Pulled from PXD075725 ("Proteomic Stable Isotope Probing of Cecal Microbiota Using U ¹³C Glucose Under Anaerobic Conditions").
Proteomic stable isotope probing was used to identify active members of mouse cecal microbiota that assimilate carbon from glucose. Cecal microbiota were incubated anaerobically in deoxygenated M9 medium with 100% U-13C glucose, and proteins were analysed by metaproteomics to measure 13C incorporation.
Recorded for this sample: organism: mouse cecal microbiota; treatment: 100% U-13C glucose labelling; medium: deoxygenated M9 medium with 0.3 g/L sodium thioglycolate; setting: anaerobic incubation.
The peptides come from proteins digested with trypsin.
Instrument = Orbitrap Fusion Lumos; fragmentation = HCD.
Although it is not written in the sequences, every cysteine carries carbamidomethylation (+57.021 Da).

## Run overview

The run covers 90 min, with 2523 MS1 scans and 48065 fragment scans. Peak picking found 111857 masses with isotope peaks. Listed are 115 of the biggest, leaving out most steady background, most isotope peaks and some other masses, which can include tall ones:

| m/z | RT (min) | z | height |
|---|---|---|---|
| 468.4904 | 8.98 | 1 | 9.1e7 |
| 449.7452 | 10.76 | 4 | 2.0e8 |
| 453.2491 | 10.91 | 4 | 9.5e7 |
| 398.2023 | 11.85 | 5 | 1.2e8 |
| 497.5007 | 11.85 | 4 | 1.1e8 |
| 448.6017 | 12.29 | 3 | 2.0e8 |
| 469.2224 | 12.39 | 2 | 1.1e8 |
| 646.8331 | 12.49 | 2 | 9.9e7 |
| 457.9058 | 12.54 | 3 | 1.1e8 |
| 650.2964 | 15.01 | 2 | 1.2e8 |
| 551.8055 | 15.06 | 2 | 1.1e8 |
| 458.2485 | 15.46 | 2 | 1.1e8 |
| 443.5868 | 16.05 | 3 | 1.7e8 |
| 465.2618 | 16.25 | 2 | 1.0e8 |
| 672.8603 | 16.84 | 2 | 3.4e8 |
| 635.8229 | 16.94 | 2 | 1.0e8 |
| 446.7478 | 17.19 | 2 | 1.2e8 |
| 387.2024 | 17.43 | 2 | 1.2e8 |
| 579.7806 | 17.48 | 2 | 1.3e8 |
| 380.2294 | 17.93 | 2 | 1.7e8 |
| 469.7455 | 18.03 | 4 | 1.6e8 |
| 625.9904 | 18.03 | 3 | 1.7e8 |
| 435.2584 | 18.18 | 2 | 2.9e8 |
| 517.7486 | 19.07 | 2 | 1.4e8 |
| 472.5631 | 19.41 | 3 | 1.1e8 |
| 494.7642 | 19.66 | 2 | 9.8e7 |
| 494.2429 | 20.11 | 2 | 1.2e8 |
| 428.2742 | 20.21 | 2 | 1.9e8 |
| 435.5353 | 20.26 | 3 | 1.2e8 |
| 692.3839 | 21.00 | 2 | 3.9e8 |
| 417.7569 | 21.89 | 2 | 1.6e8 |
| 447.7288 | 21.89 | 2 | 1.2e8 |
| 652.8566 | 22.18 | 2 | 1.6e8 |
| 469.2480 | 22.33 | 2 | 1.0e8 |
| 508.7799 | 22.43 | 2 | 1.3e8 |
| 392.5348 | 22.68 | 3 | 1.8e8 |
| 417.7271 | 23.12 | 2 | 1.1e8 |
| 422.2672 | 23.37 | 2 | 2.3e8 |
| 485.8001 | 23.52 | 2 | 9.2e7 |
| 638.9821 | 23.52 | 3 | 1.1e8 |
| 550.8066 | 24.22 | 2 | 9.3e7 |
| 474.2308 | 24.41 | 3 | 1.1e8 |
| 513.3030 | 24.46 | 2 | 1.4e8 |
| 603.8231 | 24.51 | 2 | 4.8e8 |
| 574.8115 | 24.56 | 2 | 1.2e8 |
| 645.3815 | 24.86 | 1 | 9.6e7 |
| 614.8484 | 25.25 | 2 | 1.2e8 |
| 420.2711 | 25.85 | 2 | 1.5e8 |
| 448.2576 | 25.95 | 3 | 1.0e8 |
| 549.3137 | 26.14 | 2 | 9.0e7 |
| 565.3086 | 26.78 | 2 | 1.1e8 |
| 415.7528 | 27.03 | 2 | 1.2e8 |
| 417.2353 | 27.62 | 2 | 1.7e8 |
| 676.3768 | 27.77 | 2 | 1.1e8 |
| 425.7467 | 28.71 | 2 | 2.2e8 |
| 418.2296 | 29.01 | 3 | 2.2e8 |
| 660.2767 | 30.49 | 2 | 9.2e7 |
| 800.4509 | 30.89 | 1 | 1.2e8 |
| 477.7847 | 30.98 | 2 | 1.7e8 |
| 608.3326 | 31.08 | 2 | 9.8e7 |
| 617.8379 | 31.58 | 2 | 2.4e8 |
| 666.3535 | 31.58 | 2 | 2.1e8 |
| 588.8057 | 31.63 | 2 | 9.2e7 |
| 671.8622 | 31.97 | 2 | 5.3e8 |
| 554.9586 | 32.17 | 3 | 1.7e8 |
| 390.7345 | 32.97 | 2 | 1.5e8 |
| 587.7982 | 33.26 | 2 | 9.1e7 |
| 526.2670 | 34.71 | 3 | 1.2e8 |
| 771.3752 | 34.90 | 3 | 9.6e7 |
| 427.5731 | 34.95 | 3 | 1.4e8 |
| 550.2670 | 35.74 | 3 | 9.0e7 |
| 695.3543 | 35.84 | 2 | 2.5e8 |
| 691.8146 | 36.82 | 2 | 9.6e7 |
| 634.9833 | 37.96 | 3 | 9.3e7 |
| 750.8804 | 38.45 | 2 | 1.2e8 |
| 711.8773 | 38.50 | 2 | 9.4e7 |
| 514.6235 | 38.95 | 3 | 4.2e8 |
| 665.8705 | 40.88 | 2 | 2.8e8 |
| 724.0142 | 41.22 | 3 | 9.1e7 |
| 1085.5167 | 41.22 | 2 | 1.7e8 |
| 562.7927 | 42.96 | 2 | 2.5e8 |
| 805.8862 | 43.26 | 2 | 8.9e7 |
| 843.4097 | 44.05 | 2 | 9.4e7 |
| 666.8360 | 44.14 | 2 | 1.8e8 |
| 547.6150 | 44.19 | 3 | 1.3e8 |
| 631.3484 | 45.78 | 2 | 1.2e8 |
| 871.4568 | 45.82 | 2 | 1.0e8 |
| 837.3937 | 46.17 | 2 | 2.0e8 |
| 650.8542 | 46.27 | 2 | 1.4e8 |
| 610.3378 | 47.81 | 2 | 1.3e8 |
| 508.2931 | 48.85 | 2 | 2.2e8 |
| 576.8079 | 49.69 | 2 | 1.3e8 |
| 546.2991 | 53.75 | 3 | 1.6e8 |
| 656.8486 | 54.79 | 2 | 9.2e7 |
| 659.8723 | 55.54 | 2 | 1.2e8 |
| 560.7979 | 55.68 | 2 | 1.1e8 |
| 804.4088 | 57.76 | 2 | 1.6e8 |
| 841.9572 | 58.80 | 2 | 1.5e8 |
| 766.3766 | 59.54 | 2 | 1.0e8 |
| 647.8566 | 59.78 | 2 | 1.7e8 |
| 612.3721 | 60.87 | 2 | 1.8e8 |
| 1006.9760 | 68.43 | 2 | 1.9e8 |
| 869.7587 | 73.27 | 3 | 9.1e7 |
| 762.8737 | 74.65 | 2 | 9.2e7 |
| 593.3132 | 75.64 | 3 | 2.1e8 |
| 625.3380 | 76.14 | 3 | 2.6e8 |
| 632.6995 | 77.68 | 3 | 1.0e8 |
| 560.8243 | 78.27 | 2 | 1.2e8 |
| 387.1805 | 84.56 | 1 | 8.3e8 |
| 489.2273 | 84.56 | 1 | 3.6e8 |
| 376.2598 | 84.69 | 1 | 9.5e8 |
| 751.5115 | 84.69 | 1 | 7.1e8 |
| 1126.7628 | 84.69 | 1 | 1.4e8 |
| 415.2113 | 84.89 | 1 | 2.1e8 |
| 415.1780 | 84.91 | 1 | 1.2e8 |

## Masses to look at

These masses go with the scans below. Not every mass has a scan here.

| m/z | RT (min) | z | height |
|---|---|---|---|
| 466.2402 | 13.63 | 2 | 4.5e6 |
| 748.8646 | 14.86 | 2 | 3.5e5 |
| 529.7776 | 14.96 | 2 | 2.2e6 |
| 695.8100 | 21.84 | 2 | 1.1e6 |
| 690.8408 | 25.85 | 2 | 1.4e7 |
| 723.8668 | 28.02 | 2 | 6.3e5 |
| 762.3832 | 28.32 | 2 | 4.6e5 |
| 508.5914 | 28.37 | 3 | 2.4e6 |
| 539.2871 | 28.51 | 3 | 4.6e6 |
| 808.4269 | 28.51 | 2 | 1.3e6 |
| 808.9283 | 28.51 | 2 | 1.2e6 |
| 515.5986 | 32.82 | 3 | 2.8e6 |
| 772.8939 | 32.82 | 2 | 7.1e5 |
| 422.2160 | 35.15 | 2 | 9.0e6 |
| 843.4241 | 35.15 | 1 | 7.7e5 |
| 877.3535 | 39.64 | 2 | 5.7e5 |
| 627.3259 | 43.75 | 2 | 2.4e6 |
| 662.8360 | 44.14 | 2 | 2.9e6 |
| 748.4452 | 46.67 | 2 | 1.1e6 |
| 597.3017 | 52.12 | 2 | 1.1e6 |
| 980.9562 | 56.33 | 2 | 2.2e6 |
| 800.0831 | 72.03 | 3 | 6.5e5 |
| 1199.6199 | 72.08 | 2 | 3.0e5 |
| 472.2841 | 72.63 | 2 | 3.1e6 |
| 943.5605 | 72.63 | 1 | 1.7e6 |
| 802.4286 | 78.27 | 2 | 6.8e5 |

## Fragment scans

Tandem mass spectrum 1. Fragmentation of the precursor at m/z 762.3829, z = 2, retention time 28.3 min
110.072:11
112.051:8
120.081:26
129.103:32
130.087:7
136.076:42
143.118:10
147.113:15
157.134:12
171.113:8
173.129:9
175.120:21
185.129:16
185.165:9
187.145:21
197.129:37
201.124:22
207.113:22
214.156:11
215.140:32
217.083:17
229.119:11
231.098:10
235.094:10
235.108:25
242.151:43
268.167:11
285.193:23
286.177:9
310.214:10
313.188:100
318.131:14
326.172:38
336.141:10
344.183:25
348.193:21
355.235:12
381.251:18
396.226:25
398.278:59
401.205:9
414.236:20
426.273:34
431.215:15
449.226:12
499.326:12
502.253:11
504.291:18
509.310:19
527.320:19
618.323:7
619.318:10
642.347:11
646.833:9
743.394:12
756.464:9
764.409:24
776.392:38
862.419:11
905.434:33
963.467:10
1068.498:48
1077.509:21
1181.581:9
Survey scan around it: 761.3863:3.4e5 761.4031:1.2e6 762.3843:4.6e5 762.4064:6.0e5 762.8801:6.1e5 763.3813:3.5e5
Labelled peaks: 136.076 -> imm. Y | 235.108 -> b2 | 207.113 -> a2 | 348.193 -> b3 | 1077.509 -> b10 | 175.120 -> y1 | 504.291 -> y5 | 862.419 -> y8 | 619.318 -> y6 | 963.467 -> y9
Assignment: AYLVNTGWN(deam)GSGKR (fairly high)

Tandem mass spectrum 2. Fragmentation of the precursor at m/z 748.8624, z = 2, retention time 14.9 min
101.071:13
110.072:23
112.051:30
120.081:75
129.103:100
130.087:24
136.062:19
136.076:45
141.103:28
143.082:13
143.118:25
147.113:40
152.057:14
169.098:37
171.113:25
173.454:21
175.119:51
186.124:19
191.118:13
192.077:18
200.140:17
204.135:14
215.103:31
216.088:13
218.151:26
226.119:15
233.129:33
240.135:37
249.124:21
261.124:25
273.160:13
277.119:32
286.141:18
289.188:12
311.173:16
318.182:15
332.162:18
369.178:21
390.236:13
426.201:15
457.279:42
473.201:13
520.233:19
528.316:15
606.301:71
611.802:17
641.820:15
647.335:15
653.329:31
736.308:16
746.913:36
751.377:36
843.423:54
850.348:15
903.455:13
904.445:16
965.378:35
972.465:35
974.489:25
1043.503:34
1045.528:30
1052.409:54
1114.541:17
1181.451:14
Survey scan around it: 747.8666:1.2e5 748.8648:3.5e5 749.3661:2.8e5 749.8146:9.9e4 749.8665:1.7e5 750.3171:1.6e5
Labelled peaks: 129.103 -> y1-H2O | 606.301 -> y13 2+ | 843.423 -> y9 | 457.279 -> y5 | 147.113 -> y1 | 240.135 -> int APA | 972.465 -> y10 | 1043.503 -> y11 | 215.103 -> b2 | 218.151 -> y2 | 130.087 -> y1-NH3 | 369.178 -> int PAAE | 286.141 -> b3 | 200.140 -> y2-H2O | 1114.541 -> y12 | 311.173 -> int APAA | 426.201 -> int PAAEG | 641.820 -> y14 2+ | 528.316 -> y6 | 289.188 -> y3
Assignment: VDAPAAEGEEAPAAAK (high)

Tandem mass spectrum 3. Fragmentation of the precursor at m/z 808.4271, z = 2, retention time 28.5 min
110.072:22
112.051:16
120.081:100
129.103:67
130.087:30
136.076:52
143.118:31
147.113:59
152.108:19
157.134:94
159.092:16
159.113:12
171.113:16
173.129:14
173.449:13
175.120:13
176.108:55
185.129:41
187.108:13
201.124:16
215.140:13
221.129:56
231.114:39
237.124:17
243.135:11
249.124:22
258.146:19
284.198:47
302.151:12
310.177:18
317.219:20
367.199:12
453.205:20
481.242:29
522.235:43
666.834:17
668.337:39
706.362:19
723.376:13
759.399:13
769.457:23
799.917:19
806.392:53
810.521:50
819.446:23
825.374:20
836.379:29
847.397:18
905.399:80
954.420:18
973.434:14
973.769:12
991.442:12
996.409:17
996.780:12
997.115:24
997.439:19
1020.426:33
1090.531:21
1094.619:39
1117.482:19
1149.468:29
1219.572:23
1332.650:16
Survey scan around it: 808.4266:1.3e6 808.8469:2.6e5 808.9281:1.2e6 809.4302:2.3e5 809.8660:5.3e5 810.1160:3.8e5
Labelled peaks: 129.103 -> y1-H2O | 147.113 -> y1 | 284.198 -> b3 | 522.235 -> y4 | 1094.619 -> b10 | 143.118 -> a2 | 130.087 -> y1-NH3 | 769.457 -> b7 | 1219.572 -> y10 | 1090.531 -> y9 | 258.146 -> y2-NH3 | 799.917 -> prec-NH3 2+ | 847.397 -> y7 | 666.834 -> y11 2+ | 1332.650 -> y11 | 171.113 -> b2 | 723.376 -> y12 2+
Assignment: GLIIESRPLDCSQK (high)

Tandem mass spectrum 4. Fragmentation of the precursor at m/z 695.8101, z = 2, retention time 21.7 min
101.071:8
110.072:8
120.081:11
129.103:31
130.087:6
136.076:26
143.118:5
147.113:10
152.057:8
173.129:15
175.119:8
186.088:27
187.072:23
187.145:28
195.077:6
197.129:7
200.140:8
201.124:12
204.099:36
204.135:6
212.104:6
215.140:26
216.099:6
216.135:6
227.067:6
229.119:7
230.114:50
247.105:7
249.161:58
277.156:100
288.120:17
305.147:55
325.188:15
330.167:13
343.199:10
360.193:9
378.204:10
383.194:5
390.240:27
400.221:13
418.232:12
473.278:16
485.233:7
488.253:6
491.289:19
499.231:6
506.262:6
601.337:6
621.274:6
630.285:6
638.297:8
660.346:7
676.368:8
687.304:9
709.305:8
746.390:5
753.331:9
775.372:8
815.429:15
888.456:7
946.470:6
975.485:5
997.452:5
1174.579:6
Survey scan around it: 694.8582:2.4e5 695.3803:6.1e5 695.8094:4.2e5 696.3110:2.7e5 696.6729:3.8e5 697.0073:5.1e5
Labelled peaks: 120.081 -> imm. F | 687.304 -> prec-NH3 2+ | 753.331 -> b7 | 110.072 -> imm. H | 638.297 -> y5 | 247.105 -> y2 | 499.231 -> b9 2+ | 621.274 -> y5-NH3 | 227.067 -> b2-H2O | 997.452 -> b9
Assignment: DEGGRHTPFFNN (low)

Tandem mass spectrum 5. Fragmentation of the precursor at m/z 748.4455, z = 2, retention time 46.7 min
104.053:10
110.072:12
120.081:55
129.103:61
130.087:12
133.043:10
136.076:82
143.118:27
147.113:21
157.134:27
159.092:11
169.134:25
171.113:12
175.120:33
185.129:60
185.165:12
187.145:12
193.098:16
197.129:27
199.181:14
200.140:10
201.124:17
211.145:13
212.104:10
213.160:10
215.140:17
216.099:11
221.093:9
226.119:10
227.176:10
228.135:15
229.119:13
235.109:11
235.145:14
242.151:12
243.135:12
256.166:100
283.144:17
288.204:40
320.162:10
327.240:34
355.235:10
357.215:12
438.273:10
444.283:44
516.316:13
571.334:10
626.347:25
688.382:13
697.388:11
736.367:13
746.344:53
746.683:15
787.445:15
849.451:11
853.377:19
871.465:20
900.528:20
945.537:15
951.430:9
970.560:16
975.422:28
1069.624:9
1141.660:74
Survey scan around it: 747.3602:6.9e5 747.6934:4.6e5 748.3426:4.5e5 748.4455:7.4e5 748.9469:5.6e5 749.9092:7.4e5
Labelled peaks: 256.166 -> b3 | 1141.660 -> y12 | 129.103 -> y1-H2O | 185.129 -> b2 | 327.240 -> a4 | 157.134 -> a2 | 147.113 -> y1 | 945.537 -> y10 | 516.316 -> y5 | 130.087 -> y1-NH3 | 242.151 -> int AAV | 355.235 -> b4 | 571.334 -> y12 2+
Assignment: LAAVPVTSAAVALQGK (fairly high)

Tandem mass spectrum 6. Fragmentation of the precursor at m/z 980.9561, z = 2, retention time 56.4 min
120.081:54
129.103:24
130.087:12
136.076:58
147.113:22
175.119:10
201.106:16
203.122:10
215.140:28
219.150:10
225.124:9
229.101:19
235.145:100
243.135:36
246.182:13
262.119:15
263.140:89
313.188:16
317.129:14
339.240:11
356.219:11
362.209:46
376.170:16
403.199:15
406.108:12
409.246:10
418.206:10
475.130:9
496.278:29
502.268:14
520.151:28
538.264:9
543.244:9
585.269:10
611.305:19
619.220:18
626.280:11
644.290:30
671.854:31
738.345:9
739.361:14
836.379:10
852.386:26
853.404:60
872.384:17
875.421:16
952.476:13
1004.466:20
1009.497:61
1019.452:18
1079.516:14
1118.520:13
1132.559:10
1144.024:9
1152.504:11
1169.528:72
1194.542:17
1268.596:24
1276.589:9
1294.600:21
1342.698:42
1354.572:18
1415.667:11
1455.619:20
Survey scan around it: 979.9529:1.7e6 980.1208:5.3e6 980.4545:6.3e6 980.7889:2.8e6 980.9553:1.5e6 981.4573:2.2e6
Labelled peaks: no ion series assigned
Assignment: no peptide assigned
A peptide near this m/z would explain some peaks: YVVMSAPSKDDTPMFVCGVNQDSYVK [z=3] - 147.113 -> y1 | 246.182 -> y2 | 263.140 -> b2 | 362.209 -> b3 | 409.246 -> y3 | 496.278 -> y4 | 611.305 -> y5 | 739.361 -> y6 | 853.404 -> y7 | 952.476 -> y8 | 1009.497 -> y9 | 1169.528 -> y10 | 1268.596 -> y11 | 1294.600 -> b12 | 1415.667 -> y12

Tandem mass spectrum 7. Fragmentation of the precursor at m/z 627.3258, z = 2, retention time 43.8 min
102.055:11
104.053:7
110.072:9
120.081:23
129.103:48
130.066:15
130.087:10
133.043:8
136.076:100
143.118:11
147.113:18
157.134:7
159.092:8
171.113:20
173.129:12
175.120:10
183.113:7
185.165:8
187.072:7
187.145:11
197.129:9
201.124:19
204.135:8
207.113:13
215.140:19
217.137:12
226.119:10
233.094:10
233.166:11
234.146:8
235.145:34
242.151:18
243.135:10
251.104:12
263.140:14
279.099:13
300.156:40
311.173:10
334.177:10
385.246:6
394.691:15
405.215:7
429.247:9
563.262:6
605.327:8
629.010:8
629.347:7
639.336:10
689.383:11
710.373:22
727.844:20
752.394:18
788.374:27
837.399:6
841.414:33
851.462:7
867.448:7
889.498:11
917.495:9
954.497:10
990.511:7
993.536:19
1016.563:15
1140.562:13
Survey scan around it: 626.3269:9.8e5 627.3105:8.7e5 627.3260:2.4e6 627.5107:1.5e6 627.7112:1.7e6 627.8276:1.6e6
Labelled peaks: 136.076 -> imm. Y | 129.103 -> y1-H2O | 300.156 -> b3 | 841.414 -> y7 | 710.373 -> y6 | 171.113 -> b2 | 147.113 -> y1 | 1140.562 -> y10 | 102.055 -> imm. E | 143.118 -> a2 | 954.497 -> y8 | 130.087 -> y1-NH3 | 639.336 -> y5 | 234.146 -> y2 | 104.053 -> imm. M
Assignment: IGEIMAYEISK (high)

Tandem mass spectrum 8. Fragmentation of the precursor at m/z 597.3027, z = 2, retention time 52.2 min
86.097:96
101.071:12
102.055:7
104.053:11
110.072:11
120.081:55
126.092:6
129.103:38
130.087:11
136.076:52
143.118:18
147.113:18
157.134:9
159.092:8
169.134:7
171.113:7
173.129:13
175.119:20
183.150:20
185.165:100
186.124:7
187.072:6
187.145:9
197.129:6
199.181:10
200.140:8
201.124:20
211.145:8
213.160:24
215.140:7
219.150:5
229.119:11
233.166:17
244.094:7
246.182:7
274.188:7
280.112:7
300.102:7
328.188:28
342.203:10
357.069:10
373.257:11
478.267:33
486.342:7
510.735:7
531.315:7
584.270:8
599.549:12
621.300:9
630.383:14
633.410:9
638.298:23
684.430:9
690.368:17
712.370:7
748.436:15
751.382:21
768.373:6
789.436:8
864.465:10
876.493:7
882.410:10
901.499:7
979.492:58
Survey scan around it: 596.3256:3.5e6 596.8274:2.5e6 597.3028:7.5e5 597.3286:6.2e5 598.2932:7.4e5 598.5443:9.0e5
Labelled peaks: 86.097 -> imm. L/I | 120.081 -> imm. F | 175.119 -> y1 | 748.436 -> y6 | 101.071 -> imm. Q | 373.257 -> y3 | 104.053 -> imm. M | 633.410 -> y5 | 102.055 -> a1 | 876.493 -> y7 | 274.188 -> y2 | 486.342 -> y4 | 300.102 -> b3-H2O | 187.072 -> b2
Assignment: EGMQDFIVVR (high)
Probable co-eluting peptide: VIDLLCPYAK [z=2] - 147.113 -> y1 | 213.160 -> b2 | 328.188 -> b3 | 478.267 -> y4 | 638.298 -> y5 | 751.382 -> y6 | 864.465 -> y7 | 979.492 -> y8

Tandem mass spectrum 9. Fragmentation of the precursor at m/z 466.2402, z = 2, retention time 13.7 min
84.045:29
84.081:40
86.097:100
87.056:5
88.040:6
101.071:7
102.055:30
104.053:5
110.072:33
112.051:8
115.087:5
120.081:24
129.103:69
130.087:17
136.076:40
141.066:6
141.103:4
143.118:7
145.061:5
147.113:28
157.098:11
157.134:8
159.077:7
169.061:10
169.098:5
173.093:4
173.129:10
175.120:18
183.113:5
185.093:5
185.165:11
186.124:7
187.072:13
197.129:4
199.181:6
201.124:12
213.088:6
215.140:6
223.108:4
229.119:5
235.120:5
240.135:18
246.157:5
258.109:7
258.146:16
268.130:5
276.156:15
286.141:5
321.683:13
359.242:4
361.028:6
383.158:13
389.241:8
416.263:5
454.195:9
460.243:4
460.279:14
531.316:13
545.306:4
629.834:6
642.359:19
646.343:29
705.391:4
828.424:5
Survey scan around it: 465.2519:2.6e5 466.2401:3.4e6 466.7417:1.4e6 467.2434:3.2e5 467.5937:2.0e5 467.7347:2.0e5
Labelled peaks: 86.097 -> imm. L/I | 129.103 -> y1-H2O | 84.081 -> imm. K-NH3 | 102.055 -> a1 | 646.343 -> y6 | 84.045 -> imm. E-H2O | 147.113 -> y1 | 130.087 -> y1-NH3 | 258.146 -> a3 | 276.156 -> y2 | 460.279 -> y4 | 531.316 -> y5 | 383.158 -> b4-H2O | 187.072 -> b2 | 169.061 -> b2-H2O | 454.195 -> b5-H2O | 389.241 -> y3 | 159.077 -> a2 | 258.109 -> int DAA | 88.040 -> imm. D | 268.130 -> b3-H2O | 286.141 -> b3
Assignment: EGVDAAIEK (high)

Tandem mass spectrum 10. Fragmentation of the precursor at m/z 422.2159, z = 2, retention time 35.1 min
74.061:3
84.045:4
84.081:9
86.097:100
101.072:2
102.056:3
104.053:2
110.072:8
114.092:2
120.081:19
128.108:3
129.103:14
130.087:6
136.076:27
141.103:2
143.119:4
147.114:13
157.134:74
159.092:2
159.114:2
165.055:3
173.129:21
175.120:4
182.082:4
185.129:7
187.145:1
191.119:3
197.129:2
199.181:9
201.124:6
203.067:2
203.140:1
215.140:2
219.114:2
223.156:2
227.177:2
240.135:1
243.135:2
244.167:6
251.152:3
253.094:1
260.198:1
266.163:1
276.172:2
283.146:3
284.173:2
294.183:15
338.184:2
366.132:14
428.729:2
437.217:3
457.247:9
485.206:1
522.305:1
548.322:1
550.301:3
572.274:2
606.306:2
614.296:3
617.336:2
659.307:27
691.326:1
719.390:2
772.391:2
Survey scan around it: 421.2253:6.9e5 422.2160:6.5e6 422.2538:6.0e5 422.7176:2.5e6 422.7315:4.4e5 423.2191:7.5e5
Labelled peaks: 86.097 -> imm. L/I | 157.134 -> a2 | 659.307 -> y5 | 136.076 -> imm. Y | 173.129 -> int IS-CO | 120.081 -> imm. F | 294.183 -> y2 | 366.132 -> int SDY | 129.103 -> y1-H2O | 147.114 -> y1 | 457.247 -> y3 | 84.081 -> imm. K-NH3 | 185.129 -> b2 | 201.124 -> int IS | 130.087 -> y1-NH3 | 244.167 -> a3 | 276.172 -> y2-H2O | 572.274 -> y4 | 203.067 -> int SD | 772.391 -> y6
Assignment: AISDYFK (high)

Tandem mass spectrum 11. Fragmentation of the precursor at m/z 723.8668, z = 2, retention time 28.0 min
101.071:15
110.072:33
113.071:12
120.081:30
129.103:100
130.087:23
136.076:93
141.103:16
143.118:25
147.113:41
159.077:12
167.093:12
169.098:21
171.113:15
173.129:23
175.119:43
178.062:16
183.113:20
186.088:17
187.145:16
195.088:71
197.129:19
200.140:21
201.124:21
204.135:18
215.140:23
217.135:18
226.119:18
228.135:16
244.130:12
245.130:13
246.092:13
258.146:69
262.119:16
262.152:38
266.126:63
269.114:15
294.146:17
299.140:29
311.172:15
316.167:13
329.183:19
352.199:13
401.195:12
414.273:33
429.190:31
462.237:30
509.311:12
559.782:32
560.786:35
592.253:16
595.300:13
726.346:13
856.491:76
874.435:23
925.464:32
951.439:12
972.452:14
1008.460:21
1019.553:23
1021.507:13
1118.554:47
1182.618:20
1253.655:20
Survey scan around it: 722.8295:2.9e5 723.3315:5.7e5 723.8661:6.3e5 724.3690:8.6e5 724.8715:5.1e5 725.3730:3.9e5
Labelled peaks: 129.103 -> y1-H2O | 136.076 -> imm. Y | 258.146 -> b3 | 1118.554 -> y9 | 147.113 -> y1 | 559.782 -> y9 2+ | 120.081 -> imm. F | 874.435 -> y7 | 130.087 -> y1-NH3 | 200.140 -> y2-H2O | 201.124 -> y2-NH3 | 329.183 -> b4 | 311.172 -> b4-H2O | 595.300 -> y10 2+ | 316.167 -> int APF | 1021.507 -> y8 | 509.311 -> y4
Assignment: SGIAPFYSDKYAK (high)
Probable co-eluting peptide: GHAYYPIVVADSR [z=2] - 175.119 -> y1 | 195.088 -> b2 | 262.152 -> y2 | 266.126 -> b3 | 429.190 -> b4 | 592.253 -> b5 | 856.491 -> y8 | 1019.553 -> y9 | 1182.618 -> y10 | 1253.655 -> y11

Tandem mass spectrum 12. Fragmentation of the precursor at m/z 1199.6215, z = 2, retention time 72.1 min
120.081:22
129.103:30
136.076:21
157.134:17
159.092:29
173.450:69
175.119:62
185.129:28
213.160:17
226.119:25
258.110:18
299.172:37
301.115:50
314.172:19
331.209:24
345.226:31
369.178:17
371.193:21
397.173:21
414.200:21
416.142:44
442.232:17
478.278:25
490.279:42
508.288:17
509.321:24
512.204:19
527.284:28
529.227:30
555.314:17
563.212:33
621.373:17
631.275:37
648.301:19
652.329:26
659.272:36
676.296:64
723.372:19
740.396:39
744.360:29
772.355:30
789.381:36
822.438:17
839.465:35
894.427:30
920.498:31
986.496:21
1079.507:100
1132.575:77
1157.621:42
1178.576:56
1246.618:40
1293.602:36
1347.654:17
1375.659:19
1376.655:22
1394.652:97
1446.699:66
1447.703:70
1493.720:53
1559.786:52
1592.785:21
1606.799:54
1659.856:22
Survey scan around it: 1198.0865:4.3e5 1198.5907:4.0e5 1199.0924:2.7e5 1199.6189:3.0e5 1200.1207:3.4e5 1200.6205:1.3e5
Labelled peaks: 1132.575 -> y10 | 1447.703 -> y13 13C | 1446.699 -> y13 | 175.119 -> y1 | 1559.786 -> y14 | 301.115 -> int DNA | 490.279 -> y4-H2O | 1246.618 -> y11 | 740.396 -> b7 | 299.172 -> int LNA | 839.465 -> b8 | 920.498 -> y8 | 345.226 -> y3 | 185.129 -> b2 | 652.329 -> b6-NH3 | 1376.655 -> y12 13C | 1592.785 -> b15 | 371.193 -> int LEQ | 136.076 -> imm. Y | 723.372 -> b7-NH3 | 1375.659 -> y12 | 314.172 -> b3 | 822.438 -> b8-NH3 | 555.314 -> b5 | 442.232 -> b4 | 157.134 -> a2 | 508.288 -> y4 | 621.373 -> y5
Assignment: ALEQLNAVIAENPDNANLYGLR (high)

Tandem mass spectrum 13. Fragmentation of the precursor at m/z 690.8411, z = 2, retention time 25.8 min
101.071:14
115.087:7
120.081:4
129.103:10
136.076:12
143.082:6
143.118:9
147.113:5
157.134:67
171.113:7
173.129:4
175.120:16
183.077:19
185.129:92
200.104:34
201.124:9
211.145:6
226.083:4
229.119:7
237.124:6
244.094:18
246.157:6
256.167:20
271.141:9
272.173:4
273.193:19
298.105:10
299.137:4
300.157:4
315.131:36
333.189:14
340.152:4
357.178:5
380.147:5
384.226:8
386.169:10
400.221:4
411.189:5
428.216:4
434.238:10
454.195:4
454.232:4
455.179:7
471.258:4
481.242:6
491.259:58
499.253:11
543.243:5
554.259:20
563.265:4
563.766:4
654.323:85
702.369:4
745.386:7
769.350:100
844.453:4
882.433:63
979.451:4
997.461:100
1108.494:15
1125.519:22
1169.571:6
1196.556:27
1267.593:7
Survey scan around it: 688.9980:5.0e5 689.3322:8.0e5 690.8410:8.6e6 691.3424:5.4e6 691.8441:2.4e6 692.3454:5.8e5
Labelled peaks: 769.350 -> y7 | 997.461 -> y9 | 185.129 -> b2 | 654.323 -> y6 | 157.134 -> a2 | 882.433 -> y8 | 491.259 -> y5 | 315.131 -> int AQD | 200.104 -> int AQ | 1196.556 -> y11 | 1125.519 -> y10 | 554.259 -> y10-H2O 2+ | 256.167 -> b3 | 244.094 -> int QD | 175.120 -> y1 | 1108.494 -> y10-NH3 | 101.071 -> imm. Q | 333.189 -> y3 | 136.076 -> imm. Y | 499.253 -> b5 | 386.169 -> int AAQD | 434.238 -> y4 | 201.124 -> int DL-CO | 271.141 -> int AAQ | 384.226 -> b4 | 229.119 -> int DL | 1267.593 -> y12 | 115.087 -> int AA-CO | 246.157 -> y2 | 143.082 -> int AA | 481.242 -> b5-H2O | 357.178 -> int QDL | 563.766 -> y10 2+ 13C | 471.258 -> a5 | 979.451 -> y9-H2O | 428.216 -> int AQDL | 563.265 -> y10 2+
Assignment: LAAQDLDYGTSAR (high)

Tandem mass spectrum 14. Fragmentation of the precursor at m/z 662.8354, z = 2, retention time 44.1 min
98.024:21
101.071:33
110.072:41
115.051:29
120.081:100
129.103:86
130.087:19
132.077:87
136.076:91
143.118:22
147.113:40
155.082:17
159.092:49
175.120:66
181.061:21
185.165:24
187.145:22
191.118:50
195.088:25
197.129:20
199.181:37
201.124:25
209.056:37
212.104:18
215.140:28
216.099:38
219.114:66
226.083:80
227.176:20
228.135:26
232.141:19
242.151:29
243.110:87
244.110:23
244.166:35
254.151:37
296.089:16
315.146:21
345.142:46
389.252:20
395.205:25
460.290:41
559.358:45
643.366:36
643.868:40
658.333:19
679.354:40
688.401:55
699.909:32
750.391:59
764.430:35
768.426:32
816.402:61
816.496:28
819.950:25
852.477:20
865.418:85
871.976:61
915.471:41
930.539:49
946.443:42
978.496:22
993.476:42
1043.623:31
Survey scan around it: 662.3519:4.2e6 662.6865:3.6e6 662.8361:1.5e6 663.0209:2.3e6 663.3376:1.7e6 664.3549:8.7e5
Labelled peaks: 120.081 -> imm. F | 136.076 -> imm. Y | 865.418 -> y8 | 175.120 -> y1 | 219.114 -> b2 | 750.391 -> y7 | 191.118 -> a2 | 993.476 -> y9 | 679.354 -> y6 | 101.071 -> imm. Q | 395.205 -> y3 | 232.141 -> y2
Assignment: FALQDAGNIYGR (high)
Probable co-eluting peptide: NQSQEINQLNKEVATLR [z=3] - 243.110 -> b2 | 389.252 -> y3 | 460.290 -> y4 | 559.358 -> y5 | 688.401 -> y6 | 816.496 -> y7 | 930.539 -> y8 | 1043.623 -> y9

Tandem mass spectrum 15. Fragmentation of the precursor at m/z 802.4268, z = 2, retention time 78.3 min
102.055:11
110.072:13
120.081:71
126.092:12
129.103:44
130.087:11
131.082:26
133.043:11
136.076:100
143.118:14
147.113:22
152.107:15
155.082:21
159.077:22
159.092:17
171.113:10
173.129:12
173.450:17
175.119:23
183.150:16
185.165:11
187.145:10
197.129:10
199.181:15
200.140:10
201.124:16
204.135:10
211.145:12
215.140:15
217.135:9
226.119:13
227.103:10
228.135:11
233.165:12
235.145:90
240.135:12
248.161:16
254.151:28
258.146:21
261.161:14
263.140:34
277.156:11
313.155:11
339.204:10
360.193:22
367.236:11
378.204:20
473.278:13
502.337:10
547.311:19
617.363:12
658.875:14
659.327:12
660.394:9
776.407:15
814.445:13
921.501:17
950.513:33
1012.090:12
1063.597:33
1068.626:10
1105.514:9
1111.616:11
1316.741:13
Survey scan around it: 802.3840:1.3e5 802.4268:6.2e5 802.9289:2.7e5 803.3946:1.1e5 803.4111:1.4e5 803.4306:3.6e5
Labelled peaks: 120.081 -> imm. F | 950.513 -> y7 | 1063.597 -> y8 | 254.151 -> int PGV | 131.082 -> a2 | 175.119 -> y1 | 159.077 -> b2 | 159.092 -> imm. W | 658.875 -> y11 2+ | 1316.741 -> y11 | 617.363 -> y5 | 367.236 -> int PGVL | 102.055 -> imm. E | 502.337 -> y4
Assignment: SAEPGVLFWDTIIR (low) / SAEPGVLFWDTILR (low)
Leucine and isoleucine cannot be told apart here.

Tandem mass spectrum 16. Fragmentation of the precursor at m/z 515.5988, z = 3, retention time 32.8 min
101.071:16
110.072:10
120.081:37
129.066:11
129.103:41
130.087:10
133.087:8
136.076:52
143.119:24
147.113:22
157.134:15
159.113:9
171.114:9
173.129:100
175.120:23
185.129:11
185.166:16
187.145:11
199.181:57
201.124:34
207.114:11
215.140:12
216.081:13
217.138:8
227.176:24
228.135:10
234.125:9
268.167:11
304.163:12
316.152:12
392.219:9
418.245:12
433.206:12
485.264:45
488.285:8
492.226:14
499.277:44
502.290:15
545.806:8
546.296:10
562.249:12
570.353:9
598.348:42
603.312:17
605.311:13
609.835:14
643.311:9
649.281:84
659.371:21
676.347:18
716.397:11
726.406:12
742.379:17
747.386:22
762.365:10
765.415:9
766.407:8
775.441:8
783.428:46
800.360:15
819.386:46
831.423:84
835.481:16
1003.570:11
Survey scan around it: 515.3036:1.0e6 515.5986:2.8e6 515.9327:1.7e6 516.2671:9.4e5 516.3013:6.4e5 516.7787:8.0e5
Labelled peaks: 649.281 -> y5 | 819.386 -> y7 | 783.428 -> b7 | 485.264 -> b4 | 598.348 -> b5 | 175.120 -> y1 | 101.071 -> imm. Q | 433.206 -> y3 | 304.163 -> y2 | 562.249 -> y4 | 726.406 -> b6 | 762.365 -> y6 | 765.415 -> b7-H2O | 570.353 -> a5 | 392.219 -> b7 2+ | 766.407 -> b7-NH3
Assignment: RWAALQGISEEER (high)

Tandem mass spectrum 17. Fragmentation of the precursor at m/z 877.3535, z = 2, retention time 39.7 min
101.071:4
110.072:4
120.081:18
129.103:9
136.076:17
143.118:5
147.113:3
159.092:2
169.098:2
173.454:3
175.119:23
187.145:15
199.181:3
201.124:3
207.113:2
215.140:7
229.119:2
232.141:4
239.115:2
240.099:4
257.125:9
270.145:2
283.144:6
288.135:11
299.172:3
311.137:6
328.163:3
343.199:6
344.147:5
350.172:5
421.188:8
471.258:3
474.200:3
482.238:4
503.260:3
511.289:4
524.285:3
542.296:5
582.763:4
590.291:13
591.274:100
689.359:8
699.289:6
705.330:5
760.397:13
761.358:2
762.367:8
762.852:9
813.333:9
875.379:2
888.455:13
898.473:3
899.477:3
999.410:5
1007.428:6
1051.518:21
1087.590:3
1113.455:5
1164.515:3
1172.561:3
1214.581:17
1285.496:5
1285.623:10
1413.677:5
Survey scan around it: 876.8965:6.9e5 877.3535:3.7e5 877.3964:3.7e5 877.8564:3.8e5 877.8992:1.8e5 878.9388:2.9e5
Labelled peaks: 175.119 -> y1 | 120.081 -> imm. F | 136.076 -> imm. Y | 288.135 -> b3-H2O | 813.333 -> y7 | 699.289 -> y6 | 1113.455 -> y9 | 1285.496 -> y11 | 999.410 -> y8 | 232.141 -> y2 | 482.238 -> y4 | 159.092 -> imm. W
Assignment: ASFYGDNWNGCSYGR (high)

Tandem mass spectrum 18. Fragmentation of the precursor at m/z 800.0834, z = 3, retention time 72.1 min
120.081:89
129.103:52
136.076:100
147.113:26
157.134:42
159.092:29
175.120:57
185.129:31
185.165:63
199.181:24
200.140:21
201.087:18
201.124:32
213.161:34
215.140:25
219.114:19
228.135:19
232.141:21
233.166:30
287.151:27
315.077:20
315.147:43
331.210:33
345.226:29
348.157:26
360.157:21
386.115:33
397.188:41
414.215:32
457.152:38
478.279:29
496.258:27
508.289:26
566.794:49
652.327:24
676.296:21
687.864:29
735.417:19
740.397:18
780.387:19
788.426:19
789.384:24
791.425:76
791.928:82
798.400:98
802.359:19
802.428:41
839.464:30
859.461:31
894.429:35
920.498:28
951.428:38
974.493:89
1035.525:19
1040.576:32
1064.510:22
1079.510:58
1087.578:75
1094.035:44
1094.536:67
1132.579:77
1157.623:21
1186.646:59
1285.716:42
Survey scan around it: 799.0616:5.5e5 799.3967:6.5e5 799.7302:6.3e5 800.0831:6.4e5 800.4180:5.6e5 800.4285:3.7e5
The same neutral mass as scan 12, in a different charge state and at about the same time. Shared peaks include that scan's b2, b7, b8, y1, y3, y4, y8 and y10.
Labelled peaks: 136.076 -> imm. Y | 1132.579 -> y10 | 175.120 -> y1 | 566.794 -> y10 2+ | 157.134 -> a2 | 185.129 -> b2 | 839.464 -> b8 | 345.226 -> y3 | 920.498 -> y8 | 508.289 -> y4 | 652.327 -> b6-NH3 | 735.417 -> y6 | 1035.525 -> y9 | 740.397 -> b7
Assignment: ALEQLNAVIAENPDNANLYGLR (fairly high)
Probable co-eluting peptide: QWVVIDATDQVLGR [z=2] - 232.141 -> y2 | 315.147 -> b2 | 414.215 -> b3 | 788.426 -> y7 | 859.461 -> y8 | 974.493 -> y9 | 1087.578 -> y10 | 1186.646 -> y11 | 1285.716 -> y12

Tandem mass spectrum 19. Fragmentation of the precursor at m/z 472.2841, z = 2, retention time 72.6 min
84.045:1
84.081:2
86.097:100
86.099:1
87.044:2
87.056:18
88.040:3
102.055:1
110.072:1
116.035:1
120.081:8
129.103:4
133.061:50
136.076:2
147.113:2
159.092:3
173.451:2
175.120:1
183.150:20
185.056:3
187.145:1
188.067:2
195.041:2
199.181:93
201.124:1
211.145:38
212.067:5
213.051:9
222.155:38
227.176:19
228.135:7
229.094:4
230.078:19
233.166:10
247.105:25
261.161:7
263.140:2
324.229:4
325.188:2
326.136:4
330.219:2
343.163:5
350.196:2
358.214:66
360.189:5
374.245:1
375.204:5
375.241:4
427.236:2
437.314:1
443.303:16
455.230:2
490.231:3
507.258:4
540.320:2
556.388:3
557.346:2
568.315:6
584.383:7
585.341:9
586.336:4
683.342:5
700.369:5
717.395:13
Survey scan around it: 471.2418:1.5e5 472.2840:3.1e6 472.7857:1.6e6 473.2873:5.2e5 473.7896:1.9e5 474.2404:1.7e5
Labelled peaks: 86.097 -> imm. L/I | 199.181 -> a2 | 358.214 -> int PLF | 133.061 -> y1 | 211.145 -> int IP | 247.105 -> y2 | 183.150 -> int IP-CO | 227.176 -> b2 | 230.078 -> y2-NH3 | 87.056 -> imm. N | 717.395 -> y6 | 233.166 -> int LF-CO | 585.341 -> int PLFIN | 120.081 -> imm. F | 261.161 -> int LF | 228.135 -> int IN | 584.383 -> b5 | 700.369 -> y6-NH3 | 375.204 -> int FIN | 360.189 -> y3 | 343.163 -> y3-NH3 | 324.229 -> b3 | 229.094 -> y2-H2O | 507.258 -> y4 | 490.231 -> y4-NH3 | 556.388 -> a5 | 116.035 -> y1-NH3 | 374.245 -> int LFI | 437.314 -> b4
Assignment: LIPLFINN (high)

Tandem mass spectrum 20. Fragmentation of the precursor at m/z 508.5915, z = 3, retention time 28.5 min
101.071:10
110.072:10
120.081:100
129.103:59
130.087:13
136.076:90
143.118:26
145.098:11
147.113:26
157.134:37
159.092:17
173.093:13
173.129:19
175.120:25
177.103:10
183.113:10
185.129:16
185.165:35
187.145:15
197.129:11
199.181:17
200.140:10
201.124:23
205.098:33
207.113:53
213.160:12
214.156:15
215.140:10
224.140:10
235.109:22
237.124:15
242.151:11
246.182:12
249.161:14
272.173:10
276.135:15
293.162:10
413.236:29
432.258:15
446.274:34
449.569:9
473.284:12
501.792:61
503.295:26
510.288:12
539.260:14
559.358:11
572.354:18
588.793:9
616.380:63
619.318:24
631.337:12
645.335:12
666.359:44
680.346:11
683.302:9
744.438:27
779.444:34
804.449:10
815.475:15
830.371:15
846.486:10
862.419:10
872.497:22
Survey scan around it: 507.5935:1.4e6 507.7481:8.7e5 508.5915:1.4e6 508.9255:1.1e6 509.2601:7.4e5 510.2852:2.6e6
Same neutral mass as scan 1, at another charge and at about the same time. Shared peaks include scan 1's b2, y1, y6 and y8.
Labelled peaks: 136.076 -> imm. Y | 207.113 -> a2 | 175.120 -> y1 | 619.318 -> y6 | 235.109 -> b2 | 159.092 -> imm. W | 539.260 -> y10 2+ | 645.335 -> y12 2+ | 862.419 -> y8 | 224.140 -> y4 2+ | 588.793 -> y11 2+
Assignment: AYLVNTGWN(deam)GSGKR (medium)

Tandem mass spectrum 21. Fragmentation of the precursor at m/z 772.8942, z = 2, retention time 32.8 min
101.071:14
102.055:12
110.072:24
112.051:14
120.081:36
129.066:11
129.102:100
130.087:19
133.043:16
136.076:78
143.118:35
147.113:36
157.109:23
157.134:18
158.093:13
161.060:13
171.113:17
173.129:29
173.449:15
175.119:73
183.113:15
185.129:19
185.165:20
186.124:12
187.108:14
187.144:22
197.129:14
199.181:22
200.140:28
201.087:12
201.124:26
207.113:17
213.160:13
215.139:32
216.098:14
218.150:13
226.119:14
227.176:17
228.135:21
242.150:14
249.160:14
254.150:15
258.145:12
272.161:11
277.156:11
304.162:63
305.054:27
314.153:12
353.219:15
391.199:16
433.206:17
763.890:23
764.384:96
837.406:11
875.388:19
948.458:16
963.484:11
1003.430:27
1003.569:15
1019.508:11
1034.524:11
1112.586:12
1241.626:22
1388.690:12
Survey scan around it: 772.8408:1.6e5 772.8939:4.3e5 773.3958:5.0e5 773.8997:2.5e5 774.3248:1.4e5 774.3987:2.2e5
The same neutral mass as scan 16, at another charge and at about the same time. Shared peaks include scan 16's y1, y2 and y3.
Labelled peaks: 764.384 -> prec-NH3 2+ | 175.119 -> y1 | 304.162 -> y2 | 157.109 -> y1-H2O | 763.890 -> prec-H2O 2+ | 1241.626 -> b11 | 433.206 -> y3 | 101.071 -> imm. Q | 158.093 -> y1-NH3 | 1112.586 -> b10 | 102.055 -> imm. E | 1388.690 -> y12 | 258.145 -> int GIS
Assignment: RWAALQGISEEER (fairly high)

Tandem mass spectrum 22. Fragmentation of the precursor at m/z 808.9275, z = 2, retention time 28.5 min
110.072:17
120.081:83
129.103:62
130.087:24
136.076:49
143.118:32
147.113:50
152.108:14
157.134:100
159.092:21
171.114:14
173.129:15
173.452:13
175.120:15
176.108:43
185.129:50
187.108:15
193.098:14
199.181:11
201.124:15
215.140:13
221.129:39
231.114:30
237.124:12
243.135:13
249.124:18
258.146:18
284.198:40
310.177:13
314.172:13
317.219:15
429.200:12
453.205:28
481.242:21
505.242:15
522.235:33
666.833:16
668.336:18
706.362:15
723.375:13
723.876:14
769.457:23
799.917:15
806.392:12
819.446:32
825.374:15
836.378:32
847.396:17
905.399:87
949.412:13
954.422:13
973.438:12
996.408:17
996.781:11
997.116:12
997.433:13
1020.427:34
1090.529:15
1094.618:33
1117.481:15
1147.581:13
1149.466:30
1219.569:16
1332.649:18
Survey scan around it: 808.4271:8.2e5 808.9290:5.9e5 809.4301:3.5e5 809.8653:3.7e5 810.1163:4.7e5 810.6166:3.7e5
Labelled peaks: 129.103 -> y1-H2O | 147.113 -> y1 | 284.198 -> b3 | 1094.618 -> b10 | 522.235 -> y4 | 143.118 -> a2 | 130.087 -> y1-NH3 | 769.457 -> b7 | 1332.649 -> y11 | 258.146 -> y2-NH3 | 847.396 -> y7 | 1219.569 -> y10 | 666.833 -> y11 2+ | 799.917 -> prec-NH3 2+ | 1090.529 -> y9 | 723.876 -> y12 2+ 13C | 171.114 -> b2 | 723.375 -> y12 2+
Assignment: GLIIESRPLDCSQK via the M+1 peak (high)

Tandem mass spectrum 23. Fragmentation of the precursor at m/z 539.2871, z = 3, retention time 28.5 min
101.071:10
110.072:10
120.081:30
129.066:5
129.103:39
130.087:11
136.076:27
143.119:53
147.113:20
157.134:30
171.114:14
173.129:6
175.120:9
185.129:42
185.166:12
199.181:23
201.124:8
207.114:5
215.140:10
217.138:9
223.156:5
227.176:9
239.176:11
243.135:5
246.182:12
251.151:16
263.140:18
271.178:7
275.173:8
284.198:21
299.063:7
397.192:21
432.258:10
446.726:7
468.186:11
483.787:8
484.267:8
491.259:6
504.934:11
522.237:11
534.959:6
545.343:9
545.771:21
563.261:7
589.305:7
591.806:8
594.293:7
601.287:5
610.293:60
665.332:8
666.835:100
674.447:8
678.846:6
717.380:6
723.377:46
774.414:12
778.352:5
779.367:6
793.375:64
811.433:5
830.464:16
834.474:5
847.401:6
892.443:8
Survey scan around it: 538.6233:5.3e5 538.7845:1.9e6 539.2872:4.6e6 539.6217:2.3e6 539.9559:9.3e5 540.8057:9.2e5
Same neutral mass as scan 3, at another charge and at about the same time. The peaks in common include scan 3's b2, b3, y1, y4, y7, y11 2+ and y12 2+.
Labelled peaks: 666.835 -> y11 2+ | 610.293 -> y10 2+ | 143.119 -> a2 | 723.377 -> y12 2+ | 129.103 -> y1-H2O | 284.198 -> b3 | 545.771 -> y9 2+ | 147.113 -> y1 | 171.114 -> b2 | 130.087 -> y1-NH3 | 522.237 -> y4 | 101.071 -> imm. Q | 275.173 -> y2 | 847.401 -> y7 | 601.287 -> y10-H2O 2+
Assignment: GLIIESRPLDCSQK (high)

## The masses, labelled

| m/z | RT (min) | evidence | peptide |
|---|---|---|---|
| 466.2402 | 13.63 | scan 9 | EGVDAAIEK |
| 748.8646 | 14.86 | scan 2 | VDAPAAEGEEAPAAAK |
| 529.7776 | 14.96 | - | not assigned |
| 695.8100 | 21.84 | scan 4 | DEGGRHTPFFNN (only a guess) |
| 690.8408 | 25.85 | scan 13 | LAAQDLDYGTSAR |
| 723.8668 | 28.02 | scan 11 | SGIAPFYSDKYAK |
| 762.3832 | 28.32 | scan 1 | AYLVNTGWN(deam)GSGKR |
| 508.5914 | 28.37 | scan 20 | AYLVNTGWN(deam)GSGKR (uncertain) |
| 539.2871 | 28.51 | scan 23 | GLIIESRPLDCSQK |
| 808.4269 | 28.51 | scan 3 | GLIIESRPLDCSQK |
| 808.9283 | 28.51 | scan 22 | GLIIESRPLDCSQK via the M+1 peak |
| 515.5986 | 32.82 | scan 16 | RWAALQGISEEER |
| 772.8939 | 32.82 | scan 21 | RWAALQGISEEER |
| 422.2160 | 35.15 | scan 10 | AISDYFK |
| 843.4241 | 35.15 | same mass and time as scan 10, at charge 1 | AISDYFK |
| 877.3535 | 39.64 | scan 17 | ASFYGDNWNGCSYGR |
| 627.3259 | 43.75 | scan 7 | IGEIMAYEISK |
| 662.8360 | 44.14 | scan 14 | FALQDAGNIYGR |
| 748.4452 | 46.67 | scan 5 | LAAVPVTSAAVALQGK |
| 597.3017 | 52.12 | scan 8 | EGMQDFIVVR |
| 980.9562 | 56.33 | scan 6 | not assigned |
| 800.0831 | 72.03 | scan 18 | ALEQLNAVIAENPDNANLYGLR |
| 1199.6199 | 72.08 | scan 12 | ALEQLNAVIAENPDNANLYGLR |
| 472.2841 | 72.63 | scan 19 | LIPLFINN |
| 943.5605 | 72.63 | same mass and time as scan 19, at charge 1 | LIPLFINN |
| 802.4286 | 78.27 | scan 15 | SAEPGVLFWDTIIR (I or L uncertain) |